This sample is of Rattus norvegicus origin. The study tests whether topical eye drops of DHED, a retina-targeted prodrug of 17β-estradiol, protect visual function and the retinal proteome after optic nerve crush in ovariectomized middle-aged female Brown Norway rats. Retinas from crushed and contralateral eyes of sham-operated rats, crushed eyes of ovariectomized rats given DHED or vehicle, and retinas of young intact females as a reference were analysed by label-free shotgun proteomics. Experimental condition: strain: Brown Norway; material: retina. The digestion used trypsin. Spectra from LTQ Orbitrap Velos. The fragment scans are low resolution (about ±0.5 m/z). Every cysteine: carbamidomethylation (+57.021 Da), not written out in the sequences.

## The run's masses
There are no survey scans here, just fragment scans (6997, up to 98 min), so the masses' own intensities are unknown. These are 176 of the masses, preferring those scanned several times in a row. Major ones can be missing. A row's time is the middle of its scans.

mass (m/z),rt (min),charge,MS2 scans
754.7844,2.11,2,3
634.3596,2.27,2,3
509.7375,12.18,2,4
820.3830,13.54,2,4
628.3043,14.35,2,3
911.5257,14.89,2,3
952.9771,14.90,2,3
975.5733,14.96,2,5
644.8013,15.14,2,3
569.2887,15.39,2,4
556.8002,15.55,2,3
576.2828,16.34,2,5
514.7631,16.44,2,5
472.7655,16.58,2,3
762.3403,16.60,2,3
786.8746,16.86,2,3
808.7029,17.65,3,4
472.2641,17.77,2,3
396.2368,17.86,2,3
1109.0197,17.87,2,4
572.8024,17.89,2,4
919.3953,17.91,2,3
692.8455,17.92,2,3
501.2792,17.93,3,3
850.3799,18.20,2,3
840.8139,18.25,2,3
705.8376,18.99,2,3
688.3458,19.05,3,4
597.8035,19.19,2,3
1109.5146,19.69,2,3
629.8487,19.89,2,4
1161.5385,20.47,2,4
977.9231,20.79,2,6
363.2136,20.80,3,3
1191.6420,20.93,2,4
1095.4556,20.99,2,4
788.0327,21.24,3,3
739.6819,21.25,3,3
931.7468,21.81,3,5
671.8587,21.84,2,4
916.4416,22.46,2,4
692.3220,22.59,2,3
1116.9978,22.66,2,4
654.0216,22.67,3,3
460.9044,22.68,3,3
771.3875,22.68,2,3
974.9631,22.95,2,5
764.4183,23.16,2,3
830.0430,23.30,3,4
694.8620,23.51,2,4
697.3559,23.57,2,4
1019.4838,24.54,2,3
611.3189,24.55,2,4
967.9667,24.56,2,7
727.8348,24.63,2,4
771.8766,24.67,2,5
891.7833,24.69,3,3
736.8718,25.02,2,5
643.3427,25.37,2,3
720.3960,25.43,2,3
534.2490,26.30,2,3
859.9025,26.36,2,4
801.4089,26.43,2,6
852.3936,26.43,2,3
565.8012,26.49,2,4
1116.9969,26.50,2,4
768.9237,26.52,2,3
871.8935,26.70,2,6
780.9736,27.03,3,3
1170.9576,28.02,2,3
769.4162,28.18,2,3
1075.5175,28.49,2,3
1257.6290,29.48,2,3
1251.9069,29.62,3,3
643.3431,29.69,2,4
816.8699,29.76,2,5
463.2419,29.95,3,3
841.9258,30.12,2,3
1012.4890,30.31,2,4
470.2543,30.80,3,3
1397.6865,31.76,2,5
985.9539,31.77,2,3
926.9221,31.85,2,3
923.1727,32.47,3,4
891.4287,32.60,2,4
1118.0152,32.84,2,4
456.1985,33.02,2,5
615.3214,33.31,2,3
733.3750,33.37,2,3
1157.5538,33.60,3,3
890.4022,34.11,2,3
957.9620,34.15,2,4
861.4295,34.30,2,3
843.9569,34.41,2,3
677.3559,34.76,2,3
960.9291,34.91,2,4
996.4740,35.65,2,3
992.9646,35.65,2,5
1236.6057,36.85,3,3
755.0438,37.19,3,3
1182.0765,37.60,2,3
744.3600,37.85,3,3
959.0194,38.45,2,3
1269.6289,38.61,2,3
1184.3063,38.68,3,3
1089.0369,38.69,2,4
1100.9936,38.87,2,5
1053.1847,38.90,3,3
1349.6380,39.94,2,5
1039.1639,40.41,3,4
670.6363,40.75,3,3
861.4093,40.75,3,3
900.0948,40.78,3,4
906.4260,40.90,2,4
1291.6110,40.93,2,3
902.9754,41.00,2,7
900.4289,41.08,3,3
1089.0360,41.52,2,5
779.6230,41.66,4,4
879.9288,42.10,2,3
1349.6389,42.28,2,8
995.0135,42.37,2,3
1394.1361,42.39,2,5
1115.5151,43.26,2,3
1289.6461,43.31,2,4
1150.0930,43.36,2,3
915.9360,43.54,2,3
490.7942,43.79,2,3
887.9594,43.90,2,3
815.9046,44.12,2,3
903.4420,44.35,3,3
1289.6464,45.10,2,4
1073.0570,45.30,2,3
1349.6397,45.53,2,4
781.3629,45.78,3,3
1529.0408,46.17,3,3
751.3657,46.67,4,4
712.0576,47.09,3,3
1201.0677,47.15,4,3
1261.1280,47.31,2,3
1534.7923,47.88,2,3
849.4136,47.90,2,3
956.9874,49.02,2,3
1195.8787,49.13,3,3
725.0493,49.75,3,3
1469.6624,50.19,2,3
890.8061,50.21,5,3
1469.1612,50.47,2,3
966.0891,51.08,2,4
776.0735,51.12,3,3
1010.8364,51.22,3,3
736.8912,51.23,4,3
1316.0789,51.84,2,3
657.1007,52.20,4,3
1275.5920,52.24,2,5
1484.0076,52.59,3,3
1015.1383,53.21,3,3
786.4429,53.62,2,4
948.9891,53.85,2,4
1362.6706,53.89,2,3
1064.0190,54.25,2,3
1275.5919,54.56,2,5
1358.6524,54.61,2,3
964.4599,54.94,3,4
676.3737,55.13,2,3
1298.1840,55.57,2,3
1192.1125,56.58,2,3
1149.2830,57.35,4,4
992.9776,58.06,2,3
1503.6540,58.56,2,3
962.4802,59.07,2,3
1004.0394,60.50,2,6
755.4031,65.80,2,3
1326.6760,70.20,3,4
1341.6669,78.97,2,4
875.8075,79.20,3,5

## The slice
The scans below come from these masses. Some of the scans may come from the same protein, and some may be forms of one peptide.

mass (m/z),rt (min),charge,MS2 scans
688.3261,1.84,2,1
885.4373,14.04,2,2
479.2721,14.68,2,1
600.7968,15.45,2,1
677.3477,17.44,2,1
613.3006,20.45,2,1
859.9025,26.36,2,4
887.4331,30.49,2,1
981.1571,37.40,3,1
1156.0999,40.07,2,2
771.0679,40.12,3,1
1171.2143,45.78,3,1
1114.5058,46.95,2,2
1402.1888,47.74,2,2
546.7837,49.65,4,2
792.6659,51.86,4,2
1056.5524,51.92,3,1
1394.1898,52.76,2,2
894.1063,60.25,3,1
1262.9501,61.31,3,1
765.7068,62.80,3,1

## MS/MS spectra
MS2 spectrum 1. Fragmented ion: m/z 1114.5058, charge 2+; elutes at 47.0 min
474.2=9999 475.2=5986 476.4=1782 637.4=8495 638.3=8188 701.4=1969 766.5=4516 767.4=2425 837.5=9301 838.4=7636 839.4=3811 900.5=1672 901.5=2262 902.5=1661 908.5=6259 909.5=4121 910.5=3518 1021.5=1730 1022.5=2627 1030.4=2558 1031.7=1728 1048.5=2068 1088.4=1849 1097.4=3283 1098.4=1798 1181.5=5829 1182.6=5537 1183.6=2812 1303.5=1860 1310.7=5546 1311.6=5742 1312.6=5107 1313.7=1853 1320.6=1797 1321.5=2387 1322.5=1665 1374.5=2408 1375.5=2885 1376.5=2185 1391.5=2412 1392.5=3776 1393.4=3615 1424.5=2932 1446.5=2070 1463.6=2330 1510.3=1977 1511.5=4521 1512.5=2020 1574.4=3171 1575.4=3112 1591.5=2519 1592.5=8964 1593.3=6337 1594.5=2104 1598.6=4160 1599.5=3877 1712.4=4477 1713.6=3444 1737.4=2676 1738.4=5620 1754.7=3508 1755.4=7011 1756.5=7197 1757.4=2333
Candidate sequences: {"GCDALNSSLECLAAEYPMVK": "90%"}
Protein: Phosducin (Pdc, P20942)
Fragment assignments: y4 (474.2) | y5 (637.4) | b7-NH3 (701.4) | y6 (766.5) | y6 isotope (767.4) | y7 (837.5) | b9-H2O (900.5) | b9-NH3 (901.5) | b9-NH3 isotope (902.5) | y8 (908.5) | y8 isotope (909.5) | y9 (1021.5) | b10-NH3 (1030.4) | y10 (1181.5) | b12-NH3 (1303.5) | y11 (1310.7) | y11 isotope (1311.6) | b12 (1320.6) | b16 (1754.7)

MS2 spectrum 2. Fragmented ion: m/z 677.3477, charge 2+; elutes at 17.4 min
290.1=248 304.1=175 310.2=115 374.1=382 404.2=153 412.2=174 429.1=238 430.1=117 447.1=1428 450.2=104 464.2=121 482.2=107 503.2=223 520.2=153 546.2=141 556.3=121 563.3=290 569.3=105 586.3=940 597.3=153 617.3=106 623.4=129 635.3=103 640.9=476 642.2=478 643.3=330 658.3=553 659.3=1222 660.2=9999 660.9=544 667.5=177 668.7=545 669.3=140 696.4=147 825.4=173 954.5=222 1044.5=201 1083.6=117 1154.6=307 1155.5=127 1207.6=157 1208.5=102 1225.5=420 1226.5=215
Candidate sequences: {"KAAEEEVSSLYK": "90%"}
Protein: Phakinin (Bfsp2, D3ZER2)
Fragment assignments: y2 (310.2) | y5 (597.3) | b6 (658.3) | y8 (954.5) | b10 (1044.5) | y10 (1154.6) | y10 isotope (1155.5) | y11 (1225.5) | y11 isotope (1226.5)

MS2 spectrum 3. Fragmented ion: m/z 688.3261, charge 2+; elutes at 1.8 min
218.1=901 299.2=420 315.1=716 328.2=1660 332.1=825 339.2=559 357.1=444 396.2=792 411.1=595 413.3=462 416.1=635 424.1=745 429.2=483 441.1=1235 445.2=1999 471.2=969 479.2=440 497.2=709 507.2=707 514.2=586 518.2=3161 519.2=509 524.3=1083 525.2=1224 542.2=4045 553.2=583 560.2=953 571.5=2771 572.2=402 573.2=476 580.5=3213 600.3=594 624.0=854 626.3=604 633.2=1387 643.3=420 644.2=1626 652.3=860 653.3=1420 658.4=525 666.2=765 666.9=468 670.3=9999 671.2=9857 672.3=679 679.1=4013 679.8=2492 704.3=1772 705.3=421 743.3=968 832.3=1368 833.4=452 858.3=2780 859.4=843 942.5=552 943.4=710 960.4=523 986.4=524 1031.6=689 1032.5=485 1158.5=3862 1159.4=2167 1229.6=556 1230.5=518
Candidate sequences: {"TDQAQKADGAGDAK": "99%"}
Protein: Non-histone chromosomal protein HMG-17 (Hmgn2, P18437)
Fragment assignments: y2 (218.1) | y3-H2O (315.1) | b3-NH3 (328.2) | b4 (416.1) | y6 (518.2) | y6 isotope (519.2) | y12++ (580.5) | y7 (633.2) | b6 (672.3) | precursor-H2O++ (679.1) | y8 (704.3) | y8 isotope (705.3) | b7 (743.3) | y9 (832.3) | y9 isotope (833.4) | b8 (858.3) | b8 isotope (859.4) | y10-H2O (942.5) | y10-NH3 (943.4) | y10 (960.4) | b10 (986.4) | y11 (1031.6) | y11 isotope (1032.5) | b12 (1158.5) | b12 isotope (1159.4)

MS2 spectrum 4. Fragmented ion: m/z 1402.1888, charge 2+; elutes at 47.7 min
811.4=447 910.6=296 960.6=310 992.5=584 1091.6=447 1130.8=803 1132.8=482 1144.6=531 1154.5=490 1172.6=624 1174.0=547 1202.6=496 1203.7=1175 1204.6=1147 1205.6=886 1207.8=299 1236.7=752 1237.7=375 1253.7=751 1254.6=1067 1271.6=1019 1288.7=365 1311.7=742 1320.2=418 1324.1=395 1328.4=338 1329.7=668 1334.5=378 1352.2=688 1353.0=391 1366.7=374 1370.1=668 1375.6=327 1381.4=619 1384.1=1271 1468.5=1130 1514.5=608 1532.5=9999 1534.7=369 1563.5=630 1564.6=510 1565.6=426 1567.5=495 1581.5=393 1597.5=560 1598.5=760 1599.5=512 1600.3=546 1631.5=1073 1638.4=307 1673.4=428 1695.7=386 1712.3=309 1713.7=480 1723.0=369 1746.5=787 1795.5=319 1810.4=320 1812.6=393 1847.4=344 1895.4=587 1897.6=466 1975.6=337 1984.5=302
Candidate sequences: {"QLAGSELEQTDVPM[Oxidation]GTGLDDVLETIR": "90%"}
Protein: Phakinin (Bfsp2, D3ZER2)
Fragment assignments: b8-NH3 (811.4) | y10 (1130.8) | b11-H2O (1154.5) | b11 (1172.6) | y21++ (1174.0) | b12-NH3 (1254.6) | b12 (1271.6) | y14 (1532.5) | y15 (1631.5) | b17-NH3 (1713.7)

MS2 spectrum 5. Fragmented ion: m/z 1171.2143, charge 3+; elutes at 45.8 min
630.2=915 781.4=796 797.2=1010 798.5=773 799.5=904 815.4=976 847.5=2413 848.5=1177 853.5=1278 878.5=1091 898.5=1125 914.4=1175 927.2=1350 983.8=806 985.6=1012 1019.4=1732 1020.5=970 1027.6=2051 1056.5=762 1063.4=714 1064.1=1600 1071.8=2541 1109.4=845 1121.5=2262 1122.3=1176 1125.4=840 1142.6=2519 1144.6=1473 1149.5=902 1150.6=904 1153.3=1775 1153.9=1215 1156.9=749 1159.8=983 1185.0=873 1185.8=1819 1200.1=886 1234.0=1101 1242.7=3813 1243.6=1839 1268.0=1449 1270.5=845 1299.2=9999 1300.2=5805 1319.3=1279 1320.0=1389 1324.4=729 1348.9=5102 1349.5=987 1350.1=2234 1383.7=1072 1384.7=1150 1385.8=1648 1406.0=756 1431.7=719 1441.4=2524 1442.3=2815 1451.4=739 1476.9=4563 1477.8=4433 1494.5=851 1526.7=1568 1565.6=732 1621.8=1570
Candidate sequences: {"AEGSDVANAVLDGADCIM[Oxidation]LSGETAKGDYPLEAVR picked at isotope +1": "65%"}
Protein: Pyruvate kinase PKM (Pkm, P11980), if the peptide is right
Fragment assignments: b7 (630.2) | b9-NH3 (798.5) | b9 (815.4) | y7 (847.5) | y7 isotope (848.5) | y16++ (853.5) | b10 (914.4) | y17++ (927.2) | y18++ (983.8) | y9 (1019.4) | y9 isotope (1020.5) | b11 (1027.6) | y30+++ (1056.5) | y19++ (1063.4) | b12 (1142.6) | y21++ (1156.9) | y22++ (1185.0) | y23++ (1242.7) | b14 (1270.5) | y24++ (1299.2) | y25++ (1348.9) | y26++ (1384.7) | b15 (1385.8) | y13-NH3 (1431.7) | y27++ (1441.4) | y28++ (1476.9) | y29++ (1526.7)

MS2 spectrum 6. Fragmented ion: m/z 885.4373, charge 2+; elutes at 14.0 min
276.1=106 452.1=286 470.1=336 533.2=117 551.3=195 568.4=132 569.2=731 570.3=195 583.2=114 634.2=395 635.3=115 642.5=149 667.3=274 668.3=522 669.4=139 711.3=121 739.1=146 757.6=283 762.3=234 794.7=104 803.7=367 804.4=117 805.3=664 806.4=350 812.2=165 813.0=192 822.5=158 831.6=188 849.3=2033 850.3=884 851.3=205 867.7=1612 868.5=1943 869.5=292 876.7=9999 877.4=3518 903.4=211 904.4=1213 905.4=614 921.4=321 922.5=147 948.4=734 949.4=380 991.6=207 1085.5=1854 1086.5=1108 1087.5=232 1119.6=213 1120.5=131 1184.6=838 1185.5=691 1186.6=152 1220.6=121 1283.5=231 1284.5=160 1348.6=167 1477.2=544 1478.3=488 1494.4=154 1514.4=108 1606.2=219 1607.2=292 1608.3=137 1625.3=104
Candidate sequences: {"QQTEVVHVSQTQEEK": "99%"}
Protein: Phakinin (Bfsp2, D3ZER2)
Fragment assignments: y2 (276.1) | b4-NH3 (470.1) | y4 (533.2) | b5-NH3 (569.2) | b5-NH3 isotope (570.3) | y5 (634.2) | y5 isotope (635.3) | b6-H2O (667.3) | b6-NH3 (668.3) | b6-NH3 isotope (669.4) | y13++ (757.6) | y6 (762.3) | b7-NH3 (805.3) | b7-NH3 isotope (806.4) | y7 (849.3) | y7 isotope (850.3) | precursor-H2O++ (876.7) | b8-H2O (903.4) | b8-NH3 (904.4) | b8-NH3 isotope (905.4) | b8 (921.4) | b8 isotope (922.5) | y8 (948.4) | y8 isotope (949.4) | b9-NH3 (991.6) | y9 (1085.5) | y9 isotope (1086.5) | b10-NH3 (1119.6) | b10-NH3 isotope (1120.5) | y10 (1184.6) | y10 isotope (1185.5) | y11 (1283.5) | y11 isotope (1284.5)

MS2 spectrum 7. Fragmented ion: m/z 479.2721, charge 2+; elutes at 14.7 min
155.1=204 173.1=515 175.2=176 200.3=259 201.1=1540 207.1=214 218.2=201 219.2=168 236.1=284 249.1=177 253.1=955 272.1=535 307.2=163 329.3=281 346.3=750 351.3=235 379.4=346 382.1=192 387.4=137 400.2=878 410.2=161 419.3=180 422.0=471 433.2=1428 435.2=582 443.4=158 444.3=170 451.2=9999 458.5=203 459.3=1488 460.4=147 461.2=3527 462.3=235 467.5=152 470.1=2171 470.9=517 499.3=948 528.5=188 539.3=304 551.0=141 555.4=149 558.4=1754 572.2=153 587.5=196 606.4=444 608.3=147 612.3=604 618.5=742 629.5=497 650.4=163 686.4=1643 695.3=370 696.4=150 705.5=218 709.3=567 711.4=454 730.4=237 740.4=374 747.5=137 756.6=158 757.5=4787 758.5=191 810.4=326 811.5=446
Candidate sequences: {"AEAGAVLQAK": "99%"}
Protein: Phakinin (Bfsp2, D3ZER2)
Fragment assignments: a2 (173.1) | b2 (201.1) | y2 (218.2) | b3 (272.1) | y3 (346.3) | y8++ (379.4) | b5 (400.2) | y4 (459.3) | y4 isotope (460.4) | precursor-H2O++ (470.1) | b6 (499.3) | y5 (558.4) | b7 (612.3) | y6 (629.5) | y7 (686.4) | y8 (757.5) | y8 isotope (758.5) | b9 (811.5)

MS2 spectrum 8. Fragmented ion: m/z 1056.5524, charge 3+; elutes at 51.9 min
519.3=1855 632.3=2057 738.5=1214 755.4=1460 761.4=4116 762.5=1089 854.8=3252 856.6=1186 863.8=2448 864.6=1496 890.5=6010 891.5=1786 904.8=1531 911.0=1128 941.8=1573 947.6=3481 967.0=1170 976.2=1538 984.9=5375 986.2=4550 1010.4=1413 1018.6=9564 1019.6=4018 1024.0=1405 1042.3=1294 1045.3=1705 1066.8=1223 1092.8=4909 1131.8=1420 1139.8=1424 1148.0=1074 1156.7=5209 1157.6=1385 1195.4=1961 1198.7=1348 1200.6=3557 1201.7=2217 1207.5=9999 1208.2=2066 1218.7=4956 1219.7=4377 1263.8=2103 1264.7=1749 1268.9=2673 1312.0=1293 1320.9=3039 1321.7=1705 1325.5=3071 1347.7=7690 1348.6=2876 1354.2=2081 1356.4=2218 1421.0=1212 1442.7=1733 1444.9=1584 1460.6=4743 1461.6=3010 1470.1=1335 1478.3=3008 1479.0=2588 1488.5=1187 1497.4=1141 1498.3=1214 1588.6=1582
Candidate sequences: {"VIDEANLTKTDLEHQIESLKEELGSLSR": "99%"}
Protein: Phakinin (Bfsp2, D3ZER2)
Fragment assignments: y5 (519.3) | y6 (632.3) | b7-NH3 (738.5) | b7 (755.4) | y7 (761.4) | y7 isotope (762.5) | b15++ (854.8) | b8 (856.6) | y15++ (863.8) | y8 (890.5) | y8 isotope (891.5) | y24+++ (904.8) | b16++ (911.0) | y25+++ (947.6) | y17++ (984.9) | y9 (1018.6) | y9 isotope (1019.6) | y18++ (1042.3) | y19++ (1092.8) | y10 (1131.8) | b20++ (1139.8) | y20++ (1156.7) | b21-H2O++ (1195.4) | b11 (1200.6) | b11 isotope (1201.7) | y21++ (1207.5) | y11 (1218.7) | y11 isotope (1219.7) | y22++ (1263.8) | b22++ (1268.9) | y23++ (1320.9) | b23++ (1325.5) | y12 (1347.7) | y12 isotope (1348.6) | b24++ (1354.2) | y24++ (1356.4) | y25++ (1421.0) | b13 (1442.7) | b26-H2O++ (1444.9) | y13 (1460.6) | y13 isotope (1461.6) | y26++ (1478.3) | b27-H2O++ (1488.5) | b27++ (1497.4)

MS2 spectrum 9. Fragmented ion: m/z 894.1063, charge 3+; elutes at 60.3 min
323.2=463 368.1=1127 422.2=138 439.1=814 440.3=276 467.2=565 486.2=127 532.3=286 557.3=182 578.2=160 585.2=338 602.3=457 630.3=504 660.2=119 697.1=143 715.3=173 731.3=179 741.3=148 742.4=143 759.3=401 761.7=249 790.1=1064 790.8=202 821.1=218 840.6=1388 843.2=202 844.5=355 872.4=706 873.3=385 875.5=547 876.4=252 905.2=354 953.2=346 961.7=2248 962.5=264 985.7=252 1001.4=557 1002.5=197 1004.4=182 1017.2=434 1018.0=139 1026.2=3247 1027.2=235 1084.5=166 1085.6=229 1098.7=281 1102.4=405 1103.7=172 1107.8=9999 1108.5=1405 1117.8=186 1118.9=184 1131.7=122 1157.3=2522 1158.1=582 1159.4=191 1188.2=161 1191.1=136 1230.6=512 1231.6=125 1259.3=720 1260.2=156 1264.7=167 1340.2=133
Candidate sequences: {"YGFVYELETGEQFLETIEKEQK": "99%"}
Protein: Phosducin (Pdc, P20942)
Fragment assignments: b3 (368.1) | b4 (467.2) | y4 (532.3) | b5 (630.3) | b6 (759.3) | y13++ (790.1) | y14++ (840.6) | b7 (872.4) | b7 isotope (873.3) | y7 (875.5) | y7 isotope (876.4) | y15++ (905.2) | y16++ (961.7) | b8 (1001.4) | b8 isotope (1002.5) | y17++ (1026.2) | b9 (1102.4) | y18++ (1107.8) | y19++ (1157.3) | y20++ (1230.6)

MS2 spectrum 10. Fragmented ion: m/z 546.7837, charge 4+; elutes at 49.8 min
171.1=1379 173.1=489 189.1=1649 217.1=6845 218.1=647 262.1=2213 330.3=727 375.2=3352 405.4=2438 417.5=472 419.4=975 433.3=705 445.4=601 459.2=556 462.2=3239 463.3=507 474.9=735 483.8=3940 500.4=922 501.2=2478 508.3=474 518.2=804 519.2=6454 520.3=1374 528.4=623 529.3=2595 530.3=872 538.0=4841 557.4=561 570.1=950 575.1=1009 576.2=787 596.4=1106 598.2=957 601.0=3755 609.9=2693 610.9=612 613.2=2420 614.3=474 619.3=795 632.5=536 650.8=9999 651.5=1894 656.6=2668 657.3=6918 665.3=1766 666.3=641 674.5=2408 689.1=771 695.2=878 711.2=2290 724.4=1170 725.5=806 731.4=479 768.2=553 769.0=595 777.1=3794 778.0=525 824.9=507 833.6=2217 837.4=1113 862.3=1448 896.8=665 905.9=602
Compared with scan 8, this peptide measures about 983.53 Da lighter. Shared peaks include scan 8's y5 and y6. Shifted by that mass, divided by the ion's charge: that scan's b11 to 217.1 (b2 here), b13 to 459.2 (b4 here), b16++ to 419.4 (b7++ here), b22++ to 777.1 (b13++ here), b23++ to 833.6 (b14++ here).
Candidate sequences: {"TDLEHQIESLKEELGSLSR": "99%"}
Protein: Phakinin (Bfsp2, D3ZER2)
Fragment assignments: a2 (189.1) | b2 (217.1) | y2 (262.1) | b3 (330.3) | y3 (375.2) | b7++ (419.4) | b4 (459.2) | y4 (462.2) | y4 isotope (463.3) | b8++ (483.8) | b9-H2O++ or b13+++ (518.2) | y5 (519.2) | y5 isotope (520.3) | b5 (596.4) | y11++ (609.9) | y6 (632.5) | y12++ (674.5) | y18+++ (695.2) | b6 (724.4) | b13++ (777.1) | b14++ (833.6) | b7 (837.4) | b15++ (862.3)

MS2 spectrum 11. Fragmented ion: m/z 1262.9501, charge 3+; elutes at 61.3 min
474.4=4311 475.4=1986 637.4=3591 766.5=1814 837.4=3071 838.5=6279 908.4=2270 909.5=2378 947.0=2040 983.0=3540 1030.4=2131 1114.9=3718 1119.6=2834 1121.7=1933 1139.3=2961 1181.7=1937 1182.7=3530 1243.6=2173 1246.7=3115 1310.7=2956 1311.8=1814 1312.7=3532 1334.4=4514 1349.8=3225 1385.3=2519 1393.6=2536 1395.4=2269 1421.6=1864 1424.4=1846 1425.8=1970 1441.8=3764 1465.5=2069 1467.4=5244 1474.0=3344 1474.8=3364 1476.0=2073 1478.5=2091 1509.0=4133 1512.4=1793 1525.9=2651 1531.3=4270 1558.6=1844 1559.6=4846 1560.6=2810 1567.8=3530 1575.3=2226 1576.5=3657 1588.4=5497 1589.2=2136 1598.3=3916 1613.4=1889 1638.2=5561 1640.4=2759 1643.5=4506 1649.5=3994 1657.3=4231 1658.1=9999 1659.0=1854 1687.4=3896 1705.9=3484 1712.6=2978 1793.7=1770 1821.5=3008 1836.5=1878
Compared with scan 1, this peptide measures about 1558.83 Da heavier. Shared peaks include that scan's y4, y5, y6, y7, y8, y10 and y11.
Candidate sequences: {"VTTIVVNIYEDGVRGCDALNSSLECLAAEYPMVK": "90%"}
Protein: Phosducin (Pdc, P20942)
Fragment assignments: y4 (474.4) | y5 (637.4) | y6 (766.5) | y7 (837.4) | y8 (908.4) | y20++ (1114.9) | b21++ (1139.3) | y10 (1181.7) | b22++ (1182.7) | y11 (1310.7) | y11 isotope (1311.8) | y26++ (1474.0) | b30++ (1657.3) | b31++ (1705.9) | y32++ (1793.7)

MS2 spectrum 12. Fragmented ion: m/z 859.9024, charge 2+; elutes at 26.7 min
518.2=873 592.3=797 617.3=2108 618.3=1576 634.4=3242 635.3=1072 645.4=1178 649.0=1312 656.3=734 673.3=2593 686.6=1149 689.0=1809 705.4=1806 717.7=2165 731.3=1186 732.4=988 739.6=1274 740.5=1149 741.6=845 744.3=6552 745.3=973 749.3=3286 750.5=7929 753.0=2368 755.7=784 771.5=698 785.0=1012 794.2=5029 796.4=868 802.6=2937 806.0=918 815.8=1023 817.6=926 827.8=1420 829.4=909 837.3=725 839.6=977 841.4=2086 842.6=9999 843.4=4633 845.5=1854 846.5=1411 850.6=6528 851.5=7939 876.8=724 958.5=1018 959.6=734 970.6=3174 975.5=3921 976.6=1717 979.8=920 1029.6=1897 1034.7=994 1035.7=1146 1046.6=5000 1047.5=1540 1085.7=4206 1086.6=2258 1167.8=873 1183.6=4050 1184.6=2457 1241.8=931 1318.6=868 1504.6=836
Candidate sequences: {"DVASYHALLDREESN": "99%"}
Protein: Phakinin (Bfsp2, D3ZER2)
Fragment assignments: b5-H2O (518.2) | y10++ (592.3) | y5-NH3 (617.3) | y5 (634.4) | y5 isotope (635.3) | a6 (645.4) | b6-NH3 (656.3) | b6 (673.3) | y6-H2O (731.3) | b7 (744.3) | b7 isotope (745.3) | y6 (749.3) | b13++ (750.5) | y13++ (753.0) | b14++ (794.2) | y14++ (802.6) | y7-NH3 (845.5) | precursor-H2O++ (850.6) | y8-NH3 (958.5) | y8-NH3 isotope (959.6) | b9 (970.6) | y8 (975.5) | y8 isotope (976.6) | y9-NH3 (1029.6) | y9 (1046.6) | y9 isotope (1047.5) | y10 (1183.6) | y10 isotope (1184.6) | b11 (1241.8) | y13 (1504.6)

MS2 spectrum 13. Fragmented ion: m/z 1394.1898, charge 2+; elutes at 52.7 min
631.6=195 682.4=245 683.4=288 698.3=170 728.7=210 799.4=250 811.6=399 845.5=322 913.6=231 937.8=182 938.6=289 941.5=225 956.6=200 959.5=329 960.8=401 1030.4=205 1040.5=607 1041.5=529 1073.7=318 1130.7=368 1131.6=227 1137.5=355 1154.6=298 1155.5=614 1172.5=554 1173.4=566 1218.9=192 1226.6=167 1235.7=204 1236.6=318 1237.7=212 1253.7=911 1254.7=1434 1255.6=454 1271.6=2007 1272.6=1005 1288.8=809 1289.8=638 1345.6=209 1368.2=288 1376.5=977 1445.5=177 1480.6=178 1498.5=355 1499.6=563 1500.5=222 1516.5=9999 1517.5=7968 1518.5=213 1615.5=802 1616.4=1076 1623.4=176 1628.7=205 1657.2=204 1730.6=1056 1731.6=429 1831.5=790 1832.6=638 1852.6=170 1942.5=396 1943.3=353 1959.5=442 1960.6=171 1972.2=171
Relative to scan 4, the neutral mass is about 16.00 Da lighter. Recurring here: that scan's b11, b12 and y10. Moved by the same mass: scan 4's y14 to 1516.5, y15 to 1615.5.
Candidate sequences: {"QLAGSELEQTDVPMGTGLDDVLETIR": "90%"}
Protein: Phakinin (Bfsp2, D3ZER2)
Fragment assignments: b7-NH3 (682.4) | y7 (845.5) | b10-NH3 (1040.5) | y9 (1073.7) | y10 (1130.7) | y10 isotope (1131.6) | b11-H2O (1154.6) | b11-NH3 (1155.5) | b11 (1172.5) | b12-H2O (1253.7) | b12-NH3 (1254.7) | b12-NH3 isotope (1255.6) | b12 (1271.6) | b12 isotope (1272.6) | y12 (1288.8) | y12 isotope (1289.8) | y14 (1516.5) | y14 isotope (1517.5) | y15 (1615.5) | y16 (1730.6) | y16 isotope (1731.6)

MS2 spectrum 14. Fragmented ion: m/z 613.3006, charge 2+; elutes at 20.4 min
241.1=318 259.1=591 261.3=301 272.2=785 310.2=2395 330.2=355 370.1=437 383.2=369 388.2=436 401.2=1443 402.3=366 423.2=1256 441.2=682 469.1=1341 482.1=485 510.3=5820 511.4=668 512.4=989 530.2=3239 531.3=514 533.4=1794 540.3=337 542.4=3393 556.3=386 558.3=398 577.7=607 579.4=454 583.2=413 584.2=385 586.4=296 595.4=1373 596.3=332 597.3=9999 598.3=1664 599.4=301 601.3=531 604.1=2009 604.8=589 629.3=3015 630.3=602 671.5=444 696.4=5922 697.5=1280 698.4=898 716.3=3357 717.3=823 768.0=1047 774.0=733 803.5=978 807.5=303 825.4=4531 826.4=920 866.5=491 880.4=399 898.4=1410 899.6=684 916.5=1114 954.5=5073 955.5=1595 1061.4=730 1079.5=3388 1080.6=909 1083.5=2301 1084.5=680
Against scan 2, this peptide measures about 128.09 Da lighter. Shared peaks include scan 2's y2, y5 and y8. Moved by the same mass: scan 2's b6 to 530.2 (b5 here), b10 to 916.5 (b9 here).
Candidate sequences: {"AAEEEVSSLYK": "99%"}
Protein: Phakinin (Bfsp2, D3ZER2)
Fragment assignments: b3 (272.2) | y2 (310.2) | b4-H2O (383.2) | b4 (401.2) | b4 isotope (402.3) | y3 (423.2) | y4 (510.3) | y4 isotope (511.4) | b5 (530.2) | b5 isotope (531.3) | y9-H2O++ (533.4) | y9++ (542.4) | y5-H2O (579.4) | y5 (597.3) | y5 isotope (598.3) | a6 (601.3) | precursor-H2O++ (604.1) | b6 (629.3) | b6 isotope (630.3) | y6 (696.4) | y6 isotope (697.5) | b7 (716.3) | b7 isotope (717.3) | y7-H2O (807.5) | y7 (825.4) | y7 isotope (826.4) | b9-H2O (898.4) | b9-H2O isotope (899.6) | b9 (916.5) | y8 (954.5) | y8 isotope (955.5) | b10-H2O (1061.4) | b10 (1079.5) | b10 isotope (1080.6) | y9 (1083.5) | y9 isotope (1084.5)

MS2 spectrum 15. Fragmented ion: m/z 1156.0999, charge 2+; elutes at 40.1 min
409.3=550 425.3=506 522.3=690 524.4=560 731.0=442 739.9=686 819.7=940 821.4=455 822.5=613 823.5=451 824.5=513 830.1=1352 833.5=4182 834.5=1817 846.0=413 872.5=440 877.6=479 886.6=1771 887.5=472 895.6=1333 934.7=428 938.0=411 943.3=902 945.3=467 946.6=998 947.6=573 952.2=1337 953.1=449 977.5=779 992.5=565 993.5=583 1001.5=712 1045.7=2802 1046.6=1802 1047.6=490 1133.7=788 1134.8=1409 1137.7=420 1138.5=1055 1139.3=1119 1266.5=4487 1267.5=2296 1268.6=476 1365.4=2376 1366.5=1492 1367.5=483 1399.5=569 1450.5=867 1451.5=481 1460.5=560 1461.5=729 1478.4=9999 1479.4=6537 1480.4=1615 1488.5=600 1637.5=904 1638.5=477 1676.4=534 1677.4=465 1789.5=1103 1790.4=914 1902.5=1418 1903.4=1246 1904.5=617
Candidate sequences: {"ASNTGAGDRFSSDVLPTLLVYK": "90%"}
Protein: Phosducin (Pdc, P20942)
Fragment assignments: y3 (409.3) | y4 (522.3) | y14++ (819.7) | b9 (830.1) | y7 (833.5) | y7 isotope (834.5) | b18++ (895.6) | y8 (946.6) | y8 isotope (947.6) | b19++ (952.2) | b10 (977.5) | y9 (1045.7) | y9 isotope (1046.6) | b13 (1266.5) | b13 isotope (1267.5) | b14 (1365.4) | b14 isotope (1366.5) | a15 (1450.5) | b15-H2O (1460.5) | b15-NH3 (1461.5) | b15 (1478.4) | b15 isotope (1479.4) | y14 (1637.5) | y14 isotope (1638.5) | b18 (1789.5) | b18 isotope (1790.4)

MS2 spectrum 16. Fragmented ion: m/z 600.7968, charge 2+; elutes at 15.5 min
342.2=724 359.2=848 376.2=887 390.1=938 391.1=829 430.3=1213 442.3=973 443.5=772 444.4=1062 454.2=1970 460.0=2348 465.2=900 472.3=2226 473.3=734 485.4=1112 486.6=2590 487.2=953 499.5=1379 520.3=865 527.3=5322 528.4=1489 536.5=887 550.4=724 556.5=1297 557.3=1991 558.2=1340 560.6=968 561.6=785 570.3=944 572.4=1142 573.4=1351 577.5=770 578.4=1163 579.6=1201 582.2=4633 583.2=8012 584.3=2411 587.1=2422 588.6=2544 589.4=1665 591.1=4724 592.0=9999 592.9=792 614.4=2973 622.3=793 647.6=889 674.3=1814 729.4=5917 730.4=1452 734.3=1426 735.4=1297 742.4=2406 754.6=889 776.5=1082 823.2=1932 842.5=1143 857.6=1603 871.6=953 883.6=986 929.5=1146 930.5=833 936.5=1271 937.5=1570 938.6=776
Candidate sequences: {"SPSSLDSPPASR": "99%"}
Protein: Phakinin (Bfsp2, D3ZER2)
Fragment assignments: b4-NH3 (342.2) | b4 (359.2) | y4 (430.3) | b5-H2O (454.2) | y9++ (465.2) | b5 (472.3) | b5 isotope (473.3) | y5 (527.3) | y5 isotope (528.4) | y11++ (557.3) | precursor-H2O++ (592.0) | y6 (614.4) | b7 (674.3) | y7 (729.4) | y7 isotope (730.4) | y8 (842.5) | y9 (929.5) | y9 isotope (930.5)

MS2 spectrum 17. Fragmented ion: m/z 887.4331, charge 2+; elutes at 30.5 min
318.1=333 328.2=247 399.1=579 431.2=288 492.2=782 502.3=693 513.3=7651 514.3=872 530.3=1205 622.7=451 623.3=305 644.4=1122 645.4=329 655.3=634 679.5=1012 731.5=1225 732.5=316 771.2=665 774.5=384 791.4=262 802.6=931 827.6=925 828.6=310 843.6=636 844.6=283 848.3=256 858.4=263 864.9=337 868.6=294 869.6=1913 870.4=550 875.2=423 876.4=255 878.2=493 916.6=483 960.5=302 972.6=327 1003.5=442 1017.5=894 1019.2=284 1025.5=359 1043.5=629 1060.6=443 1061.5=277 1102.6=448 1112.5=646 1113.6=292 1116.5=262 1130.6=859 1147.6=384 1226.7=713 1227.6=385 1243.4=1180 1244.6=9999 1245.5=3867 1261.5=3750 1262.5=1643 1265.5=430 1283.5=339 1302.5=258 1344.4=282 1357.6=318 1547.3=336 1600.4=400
Candidate sequences: {"VAMDLPSGSNASMPLQR": "99%"}
Protein: Phakinin (Bfsp2, D3ZER2)
Fragment assignments: y4 (513.3) | y4 isotope (514.3) | b5 (530.3) | y5 (644.4) | y5 isotope (645.4) | y13++ (679.5) | y6 (731.5) | y6 isotope (732.5) | y7 or y15++ (802.6) | b9 (858.4) | y8 (916.6) | b10 (972.6) | y9 (1003.5) | b11-H2O (1025.5) | y10 (1060.6) | y10 isotope (1061.5) | a12 (1102.6) | b12-H2O (1112.5) | b12 (1130.6) | y11 (1147.6) | y12-H2O (1226.7) | b13-H2O (1243.4) | y12 (1244.6) | y12 isotope (1245.5) | b13 (1261.5) | b13 isotope (1262.5) | y13 (1357.6)

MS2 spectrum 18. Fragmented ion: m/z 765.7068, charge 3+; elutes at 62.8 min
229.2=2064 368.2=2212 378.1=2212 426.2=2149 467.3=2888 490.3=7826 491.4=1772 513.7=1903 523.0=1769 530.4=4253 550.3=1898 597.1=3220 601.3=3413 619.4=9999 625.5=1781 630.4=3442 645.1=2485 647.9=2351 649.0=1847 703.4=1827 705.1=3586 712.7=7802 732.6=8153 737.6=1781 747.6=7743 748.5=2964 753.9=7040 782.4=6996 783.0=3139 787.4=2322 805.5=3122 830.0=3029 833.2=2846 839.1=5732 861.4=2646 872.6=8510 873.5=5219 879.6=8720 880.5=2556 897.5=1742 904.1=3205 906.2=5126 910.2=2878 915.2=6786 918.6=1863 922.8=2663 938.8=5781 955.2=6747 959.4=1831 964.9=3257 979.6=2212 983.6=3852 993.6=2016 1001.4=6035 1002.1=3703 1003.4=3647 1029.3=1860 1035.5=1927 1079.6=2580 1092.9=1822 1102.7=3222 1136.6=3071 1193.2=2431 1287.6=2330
Relative to scan 9, the neutral mass is about 385.20 Da lighter. Recurring here: that scan's b3, b4, b5, b7 and b9. Shifted by that mass, divided by the ion's charge: scan 9's y7 to 490.3 (y4 here), y14++ to 647.9 (y11++ here), y15++ to 712.7 (y12++ here), y18++ to 915.2 (y15++ here), y19++ to 964.9 (y16++ here).
Candidate sequences: {"YGFVYELETGEQFLETIEK": "99%"}
Protein: Phosducin (Pdc, P20942)
Fragment assignments: b3 (368.2) | b4 (467.3) | y4 (490.3) | y4 isotope (491.4) | y5 (619.4) | b5 (630.4) | b11++ (645.1) | y11++ (647.9) | y12++ (712.7) | y6 (732.6) | b13++ (782.4) | b14-H2O++ (830.0) | b14++ (839.1) | b7 (872.6) | b7 isotope (873.5) | y7 (879.6) | y7 isotope (880.5) | y15++ (915.2) | y16++ (964.9) | y17-H2O++ (1029.3) | b9 (1102.7) | y9 (1136.6)

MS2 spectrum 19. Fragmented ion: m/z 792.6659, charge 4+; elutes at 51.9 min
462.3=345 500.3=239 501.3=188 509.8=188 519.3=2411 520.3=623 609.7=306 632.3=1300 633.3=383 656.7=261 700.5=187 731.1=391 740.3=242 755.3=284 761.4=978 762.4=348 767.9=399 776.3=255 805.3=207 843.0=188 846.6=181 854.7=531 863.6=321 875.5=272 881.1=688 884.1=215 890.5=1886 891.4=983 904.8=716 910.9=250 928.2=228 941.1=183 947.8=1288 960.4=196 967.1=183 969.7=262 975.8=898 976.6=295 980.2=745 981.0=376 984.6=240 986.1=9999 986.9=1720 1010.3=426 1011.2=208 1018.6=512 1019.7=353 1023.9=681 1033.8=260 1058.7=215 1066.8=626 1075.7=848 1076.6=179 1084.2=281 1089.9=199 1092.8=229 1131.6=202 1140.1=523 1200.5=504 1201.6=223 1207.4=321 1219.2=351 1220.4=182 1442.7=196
The same neutral mass as scan 8, in a different charge state and at about the same time. Recurring here: that scan's y5, y6, y7, y8, y9, y10, y15++ and y25+++.
Candidate sequences: {"VIDEANLTKTDLEHQIESLKEELGSLSR": "99%"}
Protein: Phakinin (Bfsp2, D3ZER2)
Fragment assignments: y4 (462.3) | a5 (500.3) | y5 (519.3) | y5 isotope (520.3) | y6 (632.3) | y6 isotope (633.3) | y7 (761.4) | y7 isotope (762.4) | y15++ (863.6) | y8 (890.5) | y8 isotope (891.4) | b16++ (910.9) | y25+++ (947.8) | b17++ or y17-H2O++ (975.8) | y26+++ (986.1) | y9 (1018.6) | y9 isotope (1019.7) | b19++ (1075.7) | y10 (1131.6) | b11 (1200.5) | b13 (1442.7)

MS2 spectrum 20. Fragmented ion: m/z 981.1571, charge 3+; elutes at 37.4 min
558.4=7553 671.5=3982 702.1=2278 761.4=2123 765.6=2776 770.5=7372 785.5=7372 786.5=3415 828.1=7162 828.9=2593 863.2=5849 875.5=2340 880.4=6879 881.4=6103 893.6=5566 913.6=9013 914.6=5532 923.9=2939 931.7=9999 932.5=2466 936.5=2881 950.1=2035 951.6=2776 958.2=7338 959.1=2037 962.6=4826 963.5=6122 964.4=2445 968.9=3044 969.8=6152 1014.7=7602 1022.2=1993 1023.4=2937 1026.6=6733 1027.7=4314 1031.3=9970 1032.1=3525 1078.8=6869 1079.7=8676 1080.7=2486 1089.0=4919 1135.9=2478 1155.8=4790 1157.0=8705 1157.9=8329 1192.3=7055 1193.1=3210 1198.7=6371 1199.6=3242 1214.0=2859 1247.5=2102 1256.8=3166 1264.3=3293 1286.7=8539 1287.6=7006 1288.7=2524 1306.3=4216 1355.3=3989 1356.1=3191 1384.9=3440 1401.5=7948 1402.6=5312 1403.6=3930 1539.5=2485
Candidate sequences: {"GLENTLHDAKHWHDMELQNLGAVVGR picked at isotope +1": "95%"}
Protein: Phakinin (Bfsp2, D3ZER2)
Fragment assignments: y6 (558.4) | y7 (671.5) | b13++ (770.5) | y8 (785.5) | y8 isotope (786.5) | b14++ (828.1) | y15++ (863.2) | y23-H2O+++ or y23-NH3+++ (875.5) | b8 (880.4) | b15++ (893.6) | y9 (913.6) | y9 isotope (914.6) | y16++ (931.7) | b9 (951.6) | b16++ (958.2) | b17++ (1014.7) | y18-H2O++ (1022.2) | y10 (1026.6) | y10 isotope (1027.7) | y18++ (1031.3) | b18++ (1078.8) | y19++ (1089.0) | b19++ (1135.9) | y20++ (1157.0) | b20++ (1192.3) | b11-H2O (1198.7) | b11-H2O isotope (1199.6) | y21++ (1214.0) | y22++ (1264.3) | y12 (1286.7) | y12 isotope (1287.6) | b24++ (1355.3)

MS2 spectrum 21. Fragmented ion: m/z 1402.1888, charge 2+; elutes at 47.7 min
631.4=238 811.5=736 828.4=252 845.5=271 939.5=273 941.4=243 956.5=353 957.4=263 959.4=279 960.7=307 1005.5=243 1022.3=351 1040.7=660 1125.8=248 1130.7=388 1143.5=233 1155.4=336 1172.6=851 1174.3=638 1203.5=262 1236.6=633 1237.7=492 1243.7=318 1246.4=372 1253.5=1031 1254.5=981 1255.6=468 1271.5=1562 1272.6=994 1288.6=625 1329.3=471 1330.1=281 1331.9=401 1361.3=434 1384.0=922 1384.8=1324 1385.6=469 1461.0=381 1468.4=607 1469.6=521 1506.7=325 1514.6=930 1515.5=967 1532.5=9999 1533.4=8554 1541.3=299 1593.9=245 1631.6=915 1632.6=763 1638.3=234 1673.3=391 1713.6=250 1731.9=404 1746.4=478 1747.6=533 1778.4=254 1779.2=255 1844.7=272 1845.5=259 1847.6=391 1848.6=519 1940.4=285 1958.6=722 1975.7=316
Same precursor as scan 4 and at about the same time. Recurring here: that scan's b11, b12, y14 and y15.
Candidate sequences: {"QLAGSELEQTDVPM[Oxidation]GTGLDDVLETIR": "90%"}
Protein: Phakinin (Bfsp2, D3ZER2)
Fragment assignments: b11-NH3 (1155.4) | b11 (1172.6) | b12-H2O (1253.5) | b12 (1271.5) | b12 isotope (1272.6) | y12 (1288.6) | y14-H2O (1514.6) | b14 (1515.5) | y14 (1532.5) | y14 isotope (1533.4) | y15 (1631.6) | y15 isotope (1632.6) | b17-NH3 (1713.6) | y17 (1847.6) | y17 isotope (1848.6) | y18 (1975.7)

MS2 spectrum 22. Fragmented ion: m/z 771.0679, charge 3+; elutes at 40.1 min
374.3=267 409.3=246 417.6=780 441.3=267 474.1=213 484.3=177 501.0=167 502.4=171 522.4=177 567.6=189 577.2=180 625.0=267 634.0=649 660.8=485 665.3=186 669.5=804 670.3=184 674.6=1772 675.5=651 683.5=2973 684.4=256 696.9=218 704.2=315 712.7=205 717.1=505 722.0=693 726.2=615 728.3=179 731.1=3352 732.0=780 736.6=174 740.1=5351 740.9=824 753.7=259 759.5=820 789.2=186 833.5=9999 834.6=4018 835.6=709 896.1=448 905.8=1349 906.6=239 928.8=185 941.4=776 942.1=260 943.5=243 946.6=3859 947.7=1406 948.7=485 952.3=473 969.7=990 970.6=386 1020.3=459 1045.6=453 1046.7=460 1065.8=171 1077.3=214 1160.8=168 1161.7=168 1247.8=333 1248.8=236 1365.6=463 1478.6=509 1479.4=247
The same neutral mass as scan 15, at another charge and at about the same time. The peaks in common include that scan's b14, b15, b19++, y3, y7, y8 and y9.
Candidate sequences: {"ASNTGAGDRFSSDVLPTLLVYK": "99%"}
Protein: Phosducin (Pdc, P20942)
Fragment assignments: b4 (374.3) | y3 (409.3) | b13++ (634.0) | b14-H2O++ or y19-H2O+++ (674.6) | b14++ (683.5) | b15-H2O++ (731.1) | b15++ (740.1) | y7 (833.5) | y7 isotope (834.6) | y16++ (905.8) | y8 (946.6) | y8 isotope (947.7) | b19++ (952.3) | y18++ (969.7) | y19++ (1020.3) | y9 (1045.6) | y20++ (1077.3) | y10 (1160.8) | y11 (1247.8) | y11 isotope (1248.8) | b14 (1365.6) | b15 (1478.6) | b15 isotope (1479.4)

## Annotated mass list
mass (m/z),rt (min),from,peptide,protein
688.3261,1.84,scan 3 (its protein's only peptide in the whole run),TDQAQKADGAGDAK,Hmgn2 (rests on one peptide)
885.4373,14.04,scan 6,QQTEVVHVSQTQEEK,Bfsp2
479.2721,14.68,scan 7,AEAGAVLQAK,Bfsp2
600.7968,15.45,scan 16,SPSSLDSPPASR,Bfsp2
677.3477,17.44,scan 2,KAAEEEVSSLYK,Bfsp2
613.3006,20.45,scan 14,AAEEEVSSLYK,Bfsp2
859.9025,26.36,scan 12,DVASYHALLDREESN,Bfsp2
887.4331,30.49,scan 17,VAMDLPSGSNASMPLQR,Bfsp2
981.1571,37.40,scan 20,GLENTLHDAKHWHDMELQNLGAVVGR picked at isotope +1,Bfsp2
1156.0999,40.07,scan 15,ASNTGAGDRFSSDVLPTLLVYK,Pdc
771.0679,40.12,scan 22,ASNTGAGDRFSSDVLPTLLVYK,Pdc
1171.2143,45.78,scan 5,AEGSDVANAVLDGADCIM[Oxidation]LSGETAKGDYPLEAVR picked at isotope +1 (uncertain),"Pkm, if the peptide is right"
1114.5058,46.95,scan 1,GCDALNSSLECLAAEYPMVK,Pdc
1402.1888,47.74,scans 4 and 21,QLAGSELEQTDVPM[Oxidation]GTGLDDVLETIR,Bfsp2
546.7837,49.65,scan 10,TDLEHQIESLKEELGSLSR,Bfsp2
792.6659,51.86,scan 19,VIDEANLTKTDLEHQIESLKEELGSLSR,Bfsp2
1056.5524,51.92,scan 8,VIDEANLTKTDLEHQIESLKEELGSLSR,Bfsp2
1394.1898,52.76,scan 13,QLAGSELEQTDVPMGTGLDDVLETIR,Bfsp2
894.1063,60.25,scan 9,YGFVYELETGEQFLETIEKEQK,Pdc
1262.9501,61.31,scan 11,VTTIVVNIYEDGVRGCDALNSSLECLAAEYPMVK,Pdc
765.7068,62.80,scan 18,YGFVYELETGEQFLETIEK,Pdc

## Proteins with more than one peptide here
- Scans 1, 9, 11, 15, 18 and 22: 5 peptides of Phosducin (Pdc, P20942). These scans cover residues 111-166 and 172-193 of its 246 residues.
- Scans 2, 4, 6, 7, 8, 10, 12, 13, 14, 16, 17, 19, 20 and 21: 11 peptides of Phakinin (Bfsp2, D3ZER2). These scans cover residues 6-22, 33-44, 201-240, 252-277, 289-313, 345-370 and 402-416 of its 416 residues.